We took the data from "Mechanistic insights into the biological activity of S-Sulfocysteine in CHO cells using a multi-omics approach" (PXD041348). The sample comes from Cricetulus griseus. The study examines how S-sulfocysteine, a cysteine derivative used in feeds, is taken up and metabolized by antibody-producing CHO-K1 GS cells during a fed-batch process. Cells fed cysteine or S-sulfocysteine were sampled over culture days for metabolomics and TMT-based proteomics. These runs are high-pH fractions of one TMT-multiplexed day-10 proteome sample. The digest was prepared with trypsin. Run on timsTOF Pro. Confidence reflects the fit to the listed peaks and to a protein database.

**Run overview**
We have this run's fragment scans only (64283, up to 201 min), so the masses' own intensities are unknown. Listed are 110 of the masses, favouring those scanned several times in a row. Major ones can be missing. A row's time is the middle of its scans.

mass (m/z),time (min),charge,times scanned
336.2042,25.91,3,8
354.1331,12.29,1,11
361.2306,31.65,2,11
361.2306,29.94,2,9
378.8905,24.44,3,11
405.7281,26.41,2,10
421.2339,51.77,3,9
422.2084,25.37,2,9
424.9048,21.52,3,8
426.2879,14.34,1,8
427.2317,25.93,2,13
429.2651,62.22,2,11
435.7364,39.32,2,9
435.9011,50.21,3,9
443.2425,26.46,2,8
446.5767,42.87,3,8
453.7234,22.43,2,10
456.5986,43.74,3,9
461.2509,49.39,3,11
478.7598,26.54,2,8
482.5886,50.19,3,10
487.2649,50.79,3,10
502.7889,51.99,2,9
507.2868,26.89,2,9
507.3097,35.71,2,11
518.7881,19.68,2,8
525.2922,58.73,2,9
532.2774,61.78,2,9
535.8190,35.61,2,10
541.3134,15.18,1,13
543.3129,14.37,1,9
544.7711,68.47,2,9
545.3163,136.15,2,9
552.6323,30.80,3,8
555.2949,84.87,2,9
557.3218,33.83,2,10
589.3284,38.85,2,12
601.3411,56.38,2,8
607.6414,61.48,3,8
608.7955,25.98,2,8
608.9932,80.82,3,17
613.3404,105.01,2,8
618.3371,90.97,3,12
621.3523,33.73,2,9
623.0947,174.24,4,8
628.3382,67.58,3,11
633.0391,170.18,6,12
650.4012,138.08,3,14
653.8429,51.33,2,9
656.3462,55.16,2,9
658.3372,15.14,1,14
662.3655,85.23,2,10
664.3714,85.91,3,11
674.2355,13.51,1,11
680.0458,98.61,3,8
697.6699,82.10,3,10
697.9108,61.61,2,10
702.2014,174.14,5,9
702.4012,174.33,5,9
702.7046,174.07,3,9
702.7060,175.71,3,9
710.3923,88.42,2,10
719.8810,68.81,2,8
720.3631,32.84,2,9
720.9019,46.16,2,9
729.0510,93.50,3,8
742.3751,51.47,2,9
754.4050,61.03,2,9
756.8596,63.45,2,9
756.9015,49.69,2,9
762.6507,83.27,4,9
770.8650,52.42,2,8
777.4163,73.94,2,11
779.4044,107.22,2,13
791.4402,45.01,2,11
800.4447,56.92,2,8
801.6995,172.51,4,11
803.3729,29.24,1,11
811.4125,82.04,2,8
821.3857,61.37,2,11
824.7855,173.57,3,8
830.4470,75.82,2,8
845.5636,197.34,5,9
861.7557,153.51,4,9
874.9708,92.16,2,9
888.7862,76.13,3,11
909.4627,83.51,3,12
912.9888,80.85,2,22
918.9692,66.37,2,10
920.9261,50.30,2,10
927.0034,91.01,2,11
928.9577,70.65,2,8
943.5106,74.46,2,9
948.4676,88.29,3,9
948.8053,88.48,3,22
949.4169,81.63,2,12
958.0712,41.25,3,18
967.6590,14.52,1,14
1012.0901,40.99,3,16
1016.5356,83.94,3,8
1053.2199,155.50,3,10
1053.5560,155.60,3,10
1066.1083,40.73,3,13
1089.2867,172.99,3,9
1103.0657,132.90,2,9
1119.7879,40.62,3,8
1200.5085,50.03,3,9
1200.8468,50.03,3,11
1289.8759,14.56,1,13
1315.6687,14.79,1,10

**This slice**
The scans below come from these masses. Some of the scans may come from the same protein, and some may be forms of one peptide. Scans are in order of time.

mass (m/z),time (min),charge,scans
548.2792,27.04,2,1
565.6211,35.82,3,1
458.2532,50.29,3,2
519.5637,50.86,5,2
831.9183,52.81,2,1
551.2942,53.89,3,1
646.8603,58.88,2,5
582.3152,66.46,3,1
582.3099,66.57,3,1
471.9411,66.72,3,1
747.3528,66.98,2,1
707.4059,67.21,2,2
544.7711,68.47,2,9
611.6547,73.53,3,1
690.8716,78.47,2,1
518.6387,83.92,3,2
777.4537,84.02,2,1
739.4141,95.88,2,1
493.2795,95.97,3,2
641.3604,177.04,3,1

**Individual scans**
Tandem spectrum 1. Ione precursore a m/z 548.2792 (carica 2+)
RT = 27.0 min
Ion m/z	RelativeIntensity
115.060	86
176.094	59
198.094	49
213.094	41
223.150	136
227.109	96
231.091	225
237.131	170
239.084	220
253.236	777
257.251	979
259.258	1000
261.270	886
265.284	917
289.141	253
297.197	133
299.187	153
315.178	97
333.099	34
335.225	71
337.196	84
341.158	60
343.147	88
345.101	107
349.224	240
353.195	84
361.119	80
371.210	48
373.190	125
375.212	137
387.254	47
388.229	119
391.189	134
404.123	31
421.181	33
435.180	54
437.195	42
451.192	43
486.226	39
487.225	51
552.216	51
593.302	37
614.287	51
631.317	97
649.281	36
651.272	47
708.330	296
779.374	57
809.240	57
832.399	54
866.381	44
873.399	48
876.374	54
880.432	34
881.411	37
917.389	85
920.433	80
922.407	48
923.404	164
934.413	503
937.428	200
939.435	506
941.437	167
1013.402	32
Plausible peptides:
1) (tmtpro)-C(cam)GADVNR: probable
Identified fragments: 708.33 b4 | 388.23 y3 | 631.32 y6 | 614.29 y6-NH3 | 371.21 y3-NH3 | 486.23 y4-NH3 | 593.30 b3

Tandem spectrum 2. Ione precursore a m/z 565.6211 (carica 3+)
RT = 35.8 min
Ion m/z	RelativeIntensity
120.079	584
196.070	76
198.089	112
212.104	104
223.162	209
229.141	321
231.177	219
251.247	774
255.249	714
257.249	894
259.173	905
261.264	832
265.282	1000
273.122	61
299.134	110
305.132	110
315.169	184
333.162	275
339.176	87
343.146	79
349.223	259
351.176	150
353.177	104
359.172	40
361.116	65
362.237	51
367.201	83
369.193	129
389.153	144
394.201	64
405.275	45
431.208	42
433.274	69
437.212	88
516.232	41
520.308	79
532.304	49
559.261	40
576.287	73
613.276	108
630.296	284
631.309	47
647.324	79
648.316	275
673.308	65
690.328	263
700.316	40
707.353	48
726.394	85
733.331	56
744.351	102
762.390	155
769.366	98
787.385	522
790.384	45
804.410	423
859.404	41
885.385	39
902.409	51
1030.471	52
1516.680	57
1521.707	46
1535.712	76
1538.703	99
Plausible peptides:
1) (tmtpro)-GASQQDPNRFDR: probable
Identified fragments: 120.08 Imm-F | 787.39 y6-NH3 | 804.41 y6 | 690.33 y5-NH3 | 437.21 y3 | 520.31 b3 | 576.29 y4-NH3 | 433.27 b2 | 394.20 y6-NH3 2+ | 273.12 y2-NH3 | 1030.47 y8-NH3 | 362.24 b1 | 902.41 y7-NH3 | 707.35 y5 | 405.28 a2

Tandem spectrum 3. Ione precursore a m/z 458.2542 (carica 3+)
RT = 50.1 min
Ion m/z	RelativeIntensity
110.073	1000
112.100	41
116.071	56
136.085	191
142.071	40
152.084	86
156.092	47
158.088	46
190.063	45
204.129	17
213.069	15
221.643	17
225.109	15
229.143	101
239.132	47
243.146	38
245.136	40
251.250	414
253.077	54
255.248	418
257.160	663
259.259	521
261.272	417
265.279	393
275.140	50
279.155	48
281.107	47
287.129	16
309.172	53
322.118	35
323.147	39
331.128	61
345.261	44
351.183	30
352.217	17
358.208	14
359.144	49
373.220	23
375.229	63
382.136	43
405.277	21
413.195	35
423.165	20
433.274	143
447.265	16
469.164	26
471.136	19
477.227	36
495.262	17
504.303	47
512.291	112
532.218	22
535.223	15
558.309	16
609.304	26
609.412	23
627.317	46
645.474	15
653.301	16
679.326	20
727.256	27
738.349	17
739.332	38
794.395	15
Plausible peptides:
1) (tmtpro)-QALEDHSIR: secure
Identified fragments: 110.07 Imm-H | 433.27 b1 | 512.29 y4 | 375.23 y3 | 504.30 b2 | 627.32 y5 | 382.14 int(EDH) | 739.33 y6-NH3 | 609.30 y5-H2O | 469.16 int(EDHS) | 405.28 a1 | 738.35 y6-H2O | 495.26 y4-NH3 | 358.21 y3-NH3

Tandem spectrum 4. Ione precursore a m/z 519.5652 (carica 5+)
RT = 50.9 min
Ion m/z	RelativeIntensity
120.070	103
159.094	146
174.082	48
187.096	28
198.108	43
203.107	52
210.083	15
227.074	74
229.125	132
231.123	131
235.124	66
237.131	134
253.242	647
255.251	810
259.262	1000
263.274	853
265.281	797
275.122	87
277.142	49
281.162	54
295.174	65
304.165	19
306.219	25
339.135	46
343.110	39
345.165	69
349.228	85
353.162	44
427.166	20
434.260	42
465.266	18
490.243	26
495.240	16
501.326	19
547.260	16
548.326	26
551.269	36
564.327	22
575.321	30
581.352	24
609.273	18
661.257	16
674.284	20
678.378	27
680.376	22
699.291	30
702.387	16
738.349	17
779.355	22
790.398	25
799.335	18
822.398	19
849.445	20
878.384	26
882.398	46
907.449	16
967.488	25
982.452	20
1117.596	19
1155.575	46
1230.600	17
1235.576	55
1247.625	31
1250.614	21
Plausible peptides: unknown

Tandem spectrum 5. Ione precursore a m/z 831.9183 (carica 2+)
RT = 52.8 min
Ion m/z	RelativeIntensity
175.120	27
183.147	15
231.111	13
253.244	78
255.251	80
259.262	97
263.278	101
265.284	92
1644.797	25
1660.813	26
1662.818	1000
Plausible peptides:
1) (tmtpro)-SENEPIENEAAR: uncertain
Identified fragments: 1662.82 precursor | 175.12 y1

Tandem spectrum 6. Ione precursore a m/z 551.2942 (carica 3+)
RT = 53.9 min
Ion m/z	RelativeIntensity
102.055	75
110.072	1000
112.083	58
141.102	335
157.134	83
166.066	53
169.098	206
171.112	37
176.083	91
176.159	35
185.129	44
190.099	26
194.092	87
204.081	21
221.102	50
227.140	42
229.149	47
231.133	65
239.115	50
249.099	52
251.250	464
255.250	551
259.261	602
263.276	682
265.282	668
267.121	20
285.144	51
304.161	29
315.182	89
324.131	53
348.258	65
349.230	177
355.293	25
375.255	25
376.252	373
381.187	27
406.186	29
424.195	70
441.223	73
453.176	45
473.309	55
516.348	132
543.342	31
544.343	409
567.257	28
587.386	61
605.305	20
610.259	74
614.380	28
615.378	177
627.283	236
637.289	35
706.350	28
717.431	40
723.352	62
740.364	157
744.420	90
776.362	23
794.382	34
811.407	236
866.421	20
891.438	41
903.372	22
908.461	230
Plausible peptides:
1) (tmtpro)-APAAEPAIGEHER: secure
Identified fragments: 110.07 Imm-H | 544.34 b3 | 376.25 b1 | 141.10 int(PA-CO) | 627.28 y5 | 811.41 y7 | 908.46 y8 | 169.10 int(PA) | 615.38 b4 | 740.36 y6 | 516.35 a3 | 744.42 b5 | 157.13 int(AI-CO) | 102.06 Imm-E | 610.26 y5-NH3 | 441.22 y3 | 424.20 y3-NH3 | 348.26 a1 | 723.35 y6-NH3 | 587.39 a4 | 473.31 b2 | 324.13 int(GEH) | 453.18 int(GEHE) | 185.13 int(AI) | 891.44 y8-NH3 | 171.11 int(IG) | 794.38 y7-NH3 | 304.16 y2 | 605.31 int(PAIGEH)

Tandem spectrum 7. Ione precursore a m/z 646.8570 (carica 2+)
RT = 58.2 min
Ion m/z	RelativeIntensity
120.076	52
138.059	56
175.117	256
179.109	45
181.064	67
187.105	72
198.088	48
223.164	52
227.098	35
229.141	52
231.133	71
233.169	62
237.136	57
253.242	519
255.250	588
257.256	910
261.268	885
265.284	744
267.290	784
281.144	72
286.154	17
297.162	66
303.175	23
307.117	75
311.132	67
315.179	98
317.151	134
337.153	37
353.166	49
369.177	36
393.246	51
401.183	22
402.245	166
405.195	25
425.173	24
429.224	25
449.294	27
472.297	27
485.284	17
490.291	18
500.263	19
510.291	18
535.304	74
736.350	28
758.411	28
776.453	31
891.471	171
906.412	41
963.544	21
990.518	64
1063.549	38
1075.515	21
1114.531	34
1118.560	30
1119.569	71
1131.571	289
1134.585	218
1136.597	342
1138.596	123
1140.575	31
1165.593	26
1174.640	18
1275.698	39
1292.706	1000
Plausible peptides:
1) (tmtpro)-TELQDVQR: favoured
Identified fragments: 1292.71 precursor | 175.12 y1 | 891.47 b5 | 402.25 y3 | 535.30 b2 | 776.45 b4 | 758.41 y6 | 303.18 y2 | 286.15 y2-NH3

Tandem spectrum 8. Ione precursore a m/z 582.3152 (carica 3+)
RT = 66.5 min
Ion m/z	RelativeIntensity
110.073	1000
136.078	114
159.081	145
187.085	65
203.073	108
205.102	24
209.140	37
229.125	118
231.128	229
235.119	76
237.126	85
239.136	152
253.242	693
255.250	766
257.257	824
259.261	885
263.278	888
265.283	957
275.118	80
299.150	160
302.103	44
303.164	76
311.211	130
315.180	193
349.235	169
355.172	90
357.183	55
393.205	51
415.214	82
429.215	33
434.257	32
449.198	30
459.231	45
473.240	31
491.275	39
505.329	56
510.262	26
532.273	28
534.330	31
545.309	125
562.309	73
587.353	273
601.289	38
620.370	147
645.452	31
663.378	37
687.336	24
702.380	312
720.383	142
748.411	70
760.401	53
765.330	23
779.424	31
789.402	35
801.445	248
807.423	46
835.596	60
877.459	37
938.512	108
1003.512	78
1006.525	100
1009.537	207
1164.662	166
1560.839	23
Plausible peptides:
1) (tmtpro)-EGATGSHVDGELLR: probable
Identified fragments: 110.07 Imm-H | 702.38 y6 | 587.35 y5 | 801.45 y7 | 720.38 b5 | 938.51 y8 | 562.31 b3 | 807.42 b6 | 491.28 b2 | 789.40 b6-H2O | 434.26 b1 | 534.33 a3 | 779.42 a6

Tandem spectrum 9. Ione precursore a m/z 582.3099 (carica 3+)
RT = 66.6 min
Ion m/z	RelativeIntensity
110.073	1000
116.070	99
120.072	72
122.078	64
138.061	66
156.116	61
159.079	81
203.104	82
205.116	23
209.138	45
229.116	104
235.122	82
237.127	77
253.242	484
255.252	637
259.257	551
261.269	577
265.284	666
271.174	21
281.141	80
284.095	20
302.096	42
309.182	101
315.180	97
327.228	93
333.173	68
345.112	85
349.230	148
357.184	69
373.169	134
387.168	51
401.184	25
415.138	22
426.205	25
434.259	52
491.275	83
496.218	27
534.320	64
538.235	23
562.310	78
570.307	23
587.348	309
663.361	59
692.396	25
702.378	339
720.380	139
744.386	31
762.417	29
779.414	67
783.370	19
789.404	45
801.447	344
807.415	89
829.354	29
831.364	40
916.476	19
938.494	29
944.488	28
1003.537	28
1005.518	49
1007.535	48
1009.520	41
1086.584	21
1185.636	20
Same precursor as scan 8 and at about the same time. Shared peaks include that scan's b2, b3, b5, b6, y5, y6, y7 and y8.
Plausible peptides:
1) (tmtpro)-EGATGSHVDGELLR: secure
Identified fragments: 110.07 Imm-H | 801.45 y7 | 702.38 y6 | 587.35 y5 | 720.38 b5 | 807.42 b6 | 491.28 b2 | 562.31 b3 | 779.41 a6 | 534.32 a3 | 663.36 b4 | 434.26 b1 | 1007.54 y9-H2O | 789.40 b6-H2O | 302.10 int(DGE) | 938.49 y8 | 944.49 b7 | 271.17 y2-NH3 | 916.48 a7

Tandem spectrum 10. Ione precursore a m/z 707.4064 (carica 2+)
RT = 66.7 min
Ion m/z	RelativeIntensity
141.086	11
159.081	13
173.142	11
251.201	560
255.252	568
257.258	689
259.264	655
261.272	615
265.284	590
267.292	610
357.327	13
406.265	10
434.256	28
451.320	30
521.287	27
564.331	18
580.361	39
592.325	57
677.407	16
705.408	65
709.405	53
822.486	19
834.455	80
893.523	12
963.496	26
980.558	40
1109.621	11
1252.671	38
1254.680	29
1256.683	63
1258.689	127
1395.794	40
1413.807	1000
Plausible peptides:
1) (tmtpro)-ESAIEEK(tmtpro): probable
Identified fragments: 1413.81 precursor | 834.46 b5 | 705.41 b4 | 592.33 b3 | 709.41 y3 | 980.56 y6 | 580.36 y2 | 451.32 y1 | 434.26 b1 | 521.29 b2 | 963.50 b6 | 822.49 y4 | 564.33 a3 | 893.52 y5 | 406.27 a1

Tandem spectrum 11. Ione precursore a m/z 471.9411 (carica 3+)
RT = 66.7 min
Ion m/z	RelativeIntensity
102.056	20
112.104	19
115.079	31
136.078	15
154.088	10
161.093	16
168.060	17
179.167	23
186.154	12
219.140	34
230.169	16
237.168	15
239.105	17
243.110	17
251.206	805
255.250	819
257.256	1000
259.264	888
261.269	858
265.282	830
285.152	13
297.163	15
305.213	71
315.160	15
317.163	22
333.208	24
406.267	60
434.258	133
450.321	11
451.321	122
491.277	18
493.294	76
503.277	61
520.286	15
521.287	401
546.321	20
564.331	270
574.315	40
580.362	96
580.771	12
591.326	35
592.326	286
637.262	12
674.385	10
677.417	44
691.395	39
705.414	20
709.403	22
Same neutral mass as scan 10, in a different charge state and at about the same time. Shared peaks include that scan's b1, b2, b3, b4, y1, y2 and y3.
Plausible peptides:
1) (tmtpro)-ESAIEEK(tmtpro): secure
Identified fragments: 521.29 b2 | 592.33 b3 | 564.33 a3 | 434.26 b1 | 451.32 y1 | 580.36 y2 | 493.29 a2 | 305.21 whole tag | 503.28 b2-H2O | 406.27 a1 | 677.42 a4 | 574.32 b3-H2O | 691.40 y3-H2O | 709.40 y3 | 705.41 b4 | 102.06 Imm-E

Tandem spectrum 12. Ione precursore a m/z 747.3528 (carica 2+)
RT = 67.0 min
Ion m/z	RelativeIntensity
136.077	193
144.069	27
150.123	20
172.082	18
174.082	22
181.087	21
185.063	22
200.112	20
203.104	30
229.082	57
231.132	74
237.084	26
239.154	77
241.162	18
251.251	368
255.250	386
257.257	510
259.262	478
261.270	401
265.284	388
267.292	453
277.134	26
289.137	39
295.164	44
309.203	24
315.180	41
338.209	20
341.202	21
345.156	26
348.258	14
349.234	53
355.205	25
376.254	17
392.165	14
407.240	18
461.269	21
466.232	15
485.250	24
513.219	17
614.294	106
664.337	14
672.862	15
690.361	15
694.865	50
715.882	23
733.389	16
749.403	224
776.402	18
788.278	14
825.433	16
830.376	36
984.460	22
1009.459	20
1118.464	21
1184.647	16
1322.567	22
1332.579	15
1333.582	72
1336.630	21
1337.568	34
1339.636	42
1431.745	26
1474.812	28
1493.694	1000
Plausible peptides: not identified

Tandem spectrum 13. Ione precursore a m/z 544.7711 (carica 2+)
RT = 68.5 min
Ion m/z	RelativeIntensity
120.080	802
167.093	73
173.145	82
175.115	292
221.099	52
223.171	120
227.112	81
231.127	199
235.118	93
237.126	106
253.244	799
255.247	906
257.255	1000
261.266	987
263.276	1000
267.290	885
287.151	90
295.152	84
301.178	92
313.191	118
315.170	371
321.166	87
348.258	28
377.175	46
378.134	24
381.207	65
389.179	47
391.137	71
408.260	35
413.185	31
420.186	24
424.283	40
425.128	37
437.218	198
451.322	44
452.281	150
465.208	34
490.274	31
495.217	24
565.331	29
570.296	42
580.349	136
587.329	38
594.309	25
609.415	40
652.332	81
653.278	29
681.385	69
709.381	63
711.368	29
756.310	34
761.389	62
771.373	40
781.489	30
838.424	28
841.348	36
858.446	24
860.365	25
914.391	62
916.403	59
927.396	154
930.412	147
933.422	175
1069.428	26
Plausible peptides:
1) (ac)-TSPSSPPAFR: outside chance
Identified fragments: 120.08 Imm-F | 381.21 y7 2+ | 761.39 y7 | 570.30 y5-NH3 | 587.33 y5 | 490.27 y4 | 858.45 y8

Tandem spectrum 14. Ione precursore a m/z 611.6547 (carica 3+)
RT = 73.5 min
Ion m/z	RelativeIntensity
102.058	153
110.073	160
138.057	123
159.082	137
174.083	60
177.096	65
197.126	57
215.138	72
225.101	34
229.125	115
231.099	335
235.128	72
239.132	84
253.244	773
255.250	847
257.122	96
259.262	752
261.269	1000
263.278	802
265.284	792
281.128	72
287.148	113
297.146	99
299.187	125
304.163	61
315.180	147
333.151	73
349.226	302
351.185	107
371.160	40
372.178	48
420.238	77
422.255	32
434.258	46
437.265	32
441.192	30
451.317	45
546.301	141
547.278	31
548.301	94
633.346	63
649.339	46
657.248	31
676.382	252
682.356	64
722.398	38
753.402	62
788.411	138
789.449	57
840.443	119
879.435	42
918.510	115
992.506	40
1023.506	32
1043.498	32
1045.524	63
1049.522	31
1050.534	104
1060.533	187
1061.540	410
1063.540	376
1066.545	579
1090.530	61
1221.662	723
Plausible peptides:
1) (tmtpro)-DQTTELSAELQHR as its M+1 isotope: outside chance
Identified fragments: 1061.54 b7-H2O | 110.07 Imm-H | 840.44 y7 | 548.30 b2 | 420.24 b1 | 682.36 y5 | 753.40 y6 | 649.34 b3 | 879.44 b5 | 992.51 b6

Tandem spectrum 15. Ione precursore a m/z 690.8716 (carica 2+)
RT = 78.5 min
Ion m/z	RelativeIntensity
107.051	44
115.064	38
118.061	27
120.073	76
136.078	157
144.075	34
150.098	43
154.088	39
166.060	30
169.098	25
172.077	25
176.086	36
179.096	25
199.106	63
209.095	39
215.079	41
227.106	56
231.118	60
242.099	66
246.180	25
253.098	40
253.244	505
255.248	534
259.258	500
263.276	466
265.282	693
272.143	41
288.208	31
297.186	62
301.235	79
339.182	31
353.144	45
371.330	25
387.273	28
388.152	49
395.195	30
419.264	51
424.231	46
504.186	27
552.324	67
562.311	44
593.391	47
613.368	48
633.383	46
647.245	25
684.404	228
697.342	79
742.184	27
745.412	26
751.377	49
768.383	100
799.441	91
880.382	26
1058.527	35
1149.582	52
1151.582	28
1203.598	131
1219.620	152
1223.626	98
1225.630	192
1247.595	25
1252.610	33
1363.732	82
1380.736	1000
Plausible peptides:
1) (tmtpro)-NYDAPEVIR: probable
Identified fragments: 684.40 y6 | 136.08 Imm-Y | 768.38 b4 | 799.44 y7 | 697.34 b3 | 419.26 b1 | 613.37 y5 | 288.21 y2 | 387.27 y3

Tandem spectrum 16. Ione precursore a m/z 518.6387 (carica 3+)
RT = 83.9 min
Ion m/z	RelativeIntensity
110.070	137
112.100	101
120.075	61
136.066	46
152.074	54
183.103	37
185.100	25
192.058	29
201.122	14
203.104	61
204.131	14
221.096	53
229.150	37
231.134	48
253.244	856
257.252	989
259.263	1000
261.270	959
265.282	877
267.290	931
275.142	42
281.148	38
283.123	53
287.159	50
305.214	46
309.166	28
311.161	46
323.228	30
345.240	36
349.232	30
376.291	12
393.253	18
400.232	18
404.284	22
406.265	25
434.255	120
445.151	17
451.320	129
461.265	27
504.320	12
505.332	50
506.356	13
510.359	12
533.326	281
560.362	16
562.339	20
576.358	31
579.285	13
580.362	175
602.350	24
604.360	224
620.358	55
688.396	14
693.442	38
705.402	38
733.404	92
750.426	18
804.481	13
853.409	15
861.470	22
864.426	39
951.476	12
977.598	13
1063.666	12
Plausible peptides:
1) (tmtpro)-EVAEQLEK(tmtpro): probable
Identified fragments: 533.33 b2 | 604.36 b3 | 580.36 y2 | 451.32 y1 | 434.26 b1 | 733.40 b4 | 505.33 a2 | 305.21 whole tag | 693.44 y3 | 576.36 a3 | 406.27 a1 | 861.47 b5 | 804.48 y4-NH3

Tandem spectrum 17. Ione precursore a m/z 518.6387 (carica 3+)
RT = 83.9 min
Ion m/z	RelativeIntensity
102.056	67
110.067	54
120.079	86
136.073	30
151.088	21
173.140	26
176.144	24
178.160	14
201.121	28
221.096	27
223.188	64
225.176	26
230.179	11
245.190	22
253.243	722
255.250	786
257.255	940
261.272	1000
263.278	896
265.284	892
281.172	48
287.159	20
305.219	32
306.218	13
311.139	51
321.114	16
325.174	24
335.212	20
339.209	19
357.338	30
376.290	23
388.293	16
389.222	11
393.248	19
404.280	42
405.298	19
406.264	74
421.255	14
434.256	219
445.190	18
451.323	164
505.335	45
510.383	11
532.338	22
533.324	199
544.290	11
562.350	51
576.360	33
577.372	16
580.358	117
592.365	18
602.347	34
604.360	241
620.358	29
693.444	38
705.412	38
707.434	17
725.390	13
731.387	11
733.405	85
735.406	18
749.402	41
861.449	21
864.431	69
The same precursor as scan 16 and at about the same time. The peaks in common include that scan's b1, b2, b3, b4, y1, y2 and y3.
Plausible peptides:
1) (tmtpro)-EVAEQLEK(tmtpro): secure
Identified fragments: 604.36 b3 | 434.26 b1 | 533.32 b2 | 451.32 y1 | 580.36 y2 | 733.41 b4 | 406.26 a1 | 102.06 Imm-E | 562.35 y2-H2O | 505.34 a2 | 705.41 a4 | 693.44 y3 | 576.36 a3 | 861.45 b5

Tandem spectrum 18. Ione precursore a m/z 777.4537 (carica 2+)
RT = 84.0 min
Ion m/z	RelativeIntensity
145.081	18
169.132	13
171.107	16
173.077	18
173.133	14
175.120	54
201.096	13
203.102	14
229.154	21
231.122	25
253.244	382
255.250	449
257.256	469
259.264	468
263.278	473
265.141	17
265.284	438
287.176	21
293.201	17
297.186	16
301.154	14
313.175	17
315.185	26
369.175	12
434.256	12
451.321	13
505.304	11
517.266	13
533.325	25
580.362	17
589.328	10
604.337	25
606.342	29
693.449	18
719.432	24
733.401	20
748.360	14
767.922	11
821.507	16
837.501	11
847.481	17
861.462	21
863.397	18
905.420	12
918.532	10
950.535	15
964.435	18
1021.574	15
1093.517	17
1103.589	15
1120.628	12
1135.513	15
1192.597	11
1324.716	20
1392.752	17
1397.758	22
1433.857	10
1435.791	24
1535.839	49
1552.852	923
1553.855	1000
Same neutral mass as scan 16, at another charge and at about the same time. Recurring here: scan 16's b1, b2, b4, b5, y1, y2 and y3.
Plausible peptides:
1) (tmtpro)-EVAEQLEK(tmtpro): probable
Identified fragments: 533.33 b2 | 861.46 b5 | 733.40 b4 | 693.45 y3 | 580.36 y2 | 821.51 y4 | 1021.57 y6 | 1103.59 b7 | 950.54 y5 | 451.32 y1 | 434.26 b1

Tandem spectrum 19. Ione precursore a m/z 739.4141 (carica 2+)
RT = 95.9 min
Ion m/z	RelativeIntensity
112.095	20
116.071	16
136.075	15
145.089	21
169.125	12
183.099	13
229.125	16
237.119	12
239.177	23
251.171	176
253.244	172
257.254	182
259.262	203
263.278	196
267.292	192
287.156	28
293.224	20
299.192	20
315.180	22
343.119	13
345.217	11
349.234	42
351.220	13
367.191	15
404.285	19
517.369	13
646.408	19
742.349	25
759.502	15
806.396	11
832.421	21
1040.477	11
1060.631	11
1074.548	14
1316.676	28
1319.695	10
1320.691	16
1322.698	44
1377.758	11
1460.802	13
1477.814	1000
Plausible peptides:
1) (tmtpro)-VLELTAENER: probable
Identified fragments: 832.42 y7 | 404.29 b1 | 646.41 b3 | 759.50 b4 | 1074.55 y9 | 517.37 b2 | 1060.63 b7

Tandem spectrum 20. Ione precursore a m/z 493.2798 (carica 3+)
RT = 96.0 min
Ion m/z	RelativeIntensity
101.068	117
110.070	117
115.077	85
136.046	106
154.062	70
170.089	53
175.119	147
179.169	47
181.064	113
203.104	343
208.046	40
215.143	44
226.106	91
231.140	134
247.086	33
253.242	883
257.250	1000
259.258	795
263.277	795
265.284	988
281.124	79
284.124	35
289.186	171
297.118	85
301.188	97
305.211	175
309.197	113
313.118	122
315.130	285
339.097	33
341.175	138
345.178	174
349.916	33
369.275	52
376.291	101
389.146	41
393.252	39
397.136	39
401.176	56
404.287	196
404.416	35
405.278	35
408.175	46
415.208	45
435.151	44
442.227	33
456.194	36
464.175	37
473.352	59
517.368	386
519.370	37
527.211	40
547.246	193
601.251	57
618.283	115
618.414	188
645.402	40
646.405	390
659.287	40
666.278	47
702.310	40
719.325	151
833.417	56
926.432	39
The same neutral mass as scan 19, in a different charge state and at about the same time. Shared peaks include that scan's b1, b2 and b3.
Plausible peptides:
1) (tmtpro)-VLELTAENER: secure
Identified fragments: 646.41 b3 | 517.37 b2 | 404.29 b1 | 547.25 y4 | 618.41 a3 | 719.33 y6 | 175.12 y1 | 618.28 y5 | 376.29 a1 | 601.25 y5-NH3 | 401.18 y3-NH3 | 702.31 y6-NH3

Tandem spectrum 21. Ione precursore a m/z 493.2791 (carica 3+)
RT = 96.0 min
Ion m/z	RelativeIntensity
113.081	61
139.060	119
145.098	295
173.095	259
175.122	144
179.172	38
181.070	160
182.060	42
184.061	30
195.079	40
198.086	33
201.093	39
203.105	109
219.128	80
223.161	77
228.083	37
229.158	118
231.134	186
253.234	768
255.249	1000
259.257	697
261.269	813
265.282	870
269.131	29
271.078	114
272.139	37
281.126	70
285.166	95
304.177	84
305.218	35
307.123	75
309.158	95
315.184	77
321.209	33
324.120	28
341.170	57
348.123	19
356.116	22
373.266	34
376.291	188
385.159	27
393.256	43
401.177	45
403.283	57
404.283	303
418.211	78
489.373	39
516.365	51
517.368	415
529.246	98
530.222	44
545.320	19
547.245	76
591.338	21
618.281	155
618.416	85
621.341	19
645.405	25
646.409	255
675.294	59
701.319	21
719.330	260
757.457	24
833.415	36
The same neutral mass as scan 19, at another charge and at about the same time. Shared peaks include scan 19's b1, b2 and b3.
Plausible peptides:
1) (tmtpro)-VLELTAENER: secure
Identified fragments: 517.37 b2 | 404.28 b1 | 719.33 y6 | 646.41 b3 | 376.29 a1 | 618.28 y5 | 175.12 y1 | 529.25 y4-H2O | 618.42 a3 | 418.21 y3 | 547.25 y4 | 401.18 y3-NH3 | 530.22 y4-NH3 | 489.37 a2 | 201.09 y3-NH3 2+ | 701.32 y6-H2O

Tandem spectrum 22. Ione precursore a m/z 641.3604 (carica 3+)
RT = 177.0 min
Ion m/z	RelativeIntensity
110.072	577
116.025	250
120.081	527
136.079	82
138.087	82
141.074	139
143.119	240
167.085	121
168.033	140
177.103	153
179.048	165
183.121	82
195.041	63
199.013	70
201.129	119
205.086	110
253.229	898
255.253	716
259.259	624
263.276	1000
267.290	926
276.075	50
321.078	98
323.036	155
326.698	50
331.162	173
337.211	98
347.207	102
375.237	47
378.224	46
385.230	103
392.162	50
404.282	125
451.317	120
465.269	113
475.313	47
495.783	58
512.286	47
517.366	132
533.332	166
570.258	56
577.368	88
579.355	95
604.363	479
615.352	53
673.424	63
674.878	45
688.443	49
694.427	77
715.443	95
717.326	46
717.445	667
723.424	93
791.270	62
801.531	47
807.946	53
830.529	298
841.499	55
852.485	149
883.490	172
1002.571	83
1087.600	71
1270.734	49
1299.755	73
Plausible peptides:
1) (tmtpro)-VEAILVNIFGGIVNC(cam): secure
Identified fragments: 717.45 b4 | 120.08 Imm-F | 604.36 b3 | 830.53 b5 | 179.05 y1 | 404.28 b1 | 392.16 y3

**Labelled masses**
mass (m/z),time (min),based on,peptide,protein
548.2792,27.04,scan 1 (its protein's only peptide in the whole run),(tmtpro)-C(cam)GADVNR,Nfkbia (rests on one peptide)
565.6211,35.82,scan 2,(tmtpro)-GASQQDPNRFDR,Trpv2
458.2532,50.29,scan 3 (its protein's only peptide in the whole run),(tmtpro)-QALEDHSIR,Kif14 (rests on one peptide)
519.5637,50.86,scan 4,unassigned,-
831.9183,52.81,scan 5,(tmtpro)-SENEPIENEAAR (uncertain),"SUCLG2, if the peptide is right"
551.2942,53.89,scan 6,(tmtpro)-APAAEPAIGEHER,CCAAT/enhancer-binding protein (A0A8C2LE83)
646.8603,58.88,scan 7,(tmtpro)-TELQDVQR (uncertain),"Sec22b, if the peptide is right"
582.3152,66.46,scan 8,(tmtpro)-EGATGSHVDGELLR,GRIP1-associated protein 1 (A0A061HWN7)
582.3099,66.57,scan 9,(tmtpro)-EGATGSHVDGELLR,GRIP1-associated protein 1 (A0A061HWN7)
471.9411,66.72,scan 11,(tmtpro)-ESAIEEK(tmtpro),Dctn2
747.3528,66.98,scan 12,unassigned,-
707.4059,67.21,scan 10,(tmtpro)-ESAIEEK(tmtpro),Dctn2
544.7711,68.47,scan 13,(ac)-TSPSSPPAFR (only a guess),"Trpv2, if the peptide is right"
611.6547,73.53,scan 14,(tmtpro)-DQTTELSAELQHR as its M+1 isotope (only a guess),"GRIP1-associated protein 1 (A0A061HWN7), if the peptide is right"
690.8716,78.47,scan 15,(tmtpro)-NYDAPEVIR,PLA2G6
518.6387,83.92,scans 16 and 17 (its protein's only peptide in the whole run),(tmtpro)-EVAEQLEK(tmtpro),DPM1 (rests on one peptide)
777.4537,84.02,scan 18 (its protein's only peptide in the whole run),(tmtpro)-EVAEQLEK(tmtpro),DPM1 (rests on one peptide)
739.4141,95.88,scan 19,(tmtpro)-VLELTAENER,CCAAT/enhancer-binding protein (A0A8C2LE83)
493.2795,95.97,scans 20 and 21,(tmtpro)-VLELTAENER,CCAAT/enhancer-binding protein (A0A8C2LE83)
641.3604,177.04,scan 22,(tmtpro)-VEAILVNIFGGIVNC(cam),SUCLG2

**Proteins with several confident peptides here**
- Scans 6, 19, 20 and 21: 2 peptides of CCAAT/enhancer-binding protein (A0A8C2LE83). These scans cover residues 47-59 and 258-267 of its 300 residues.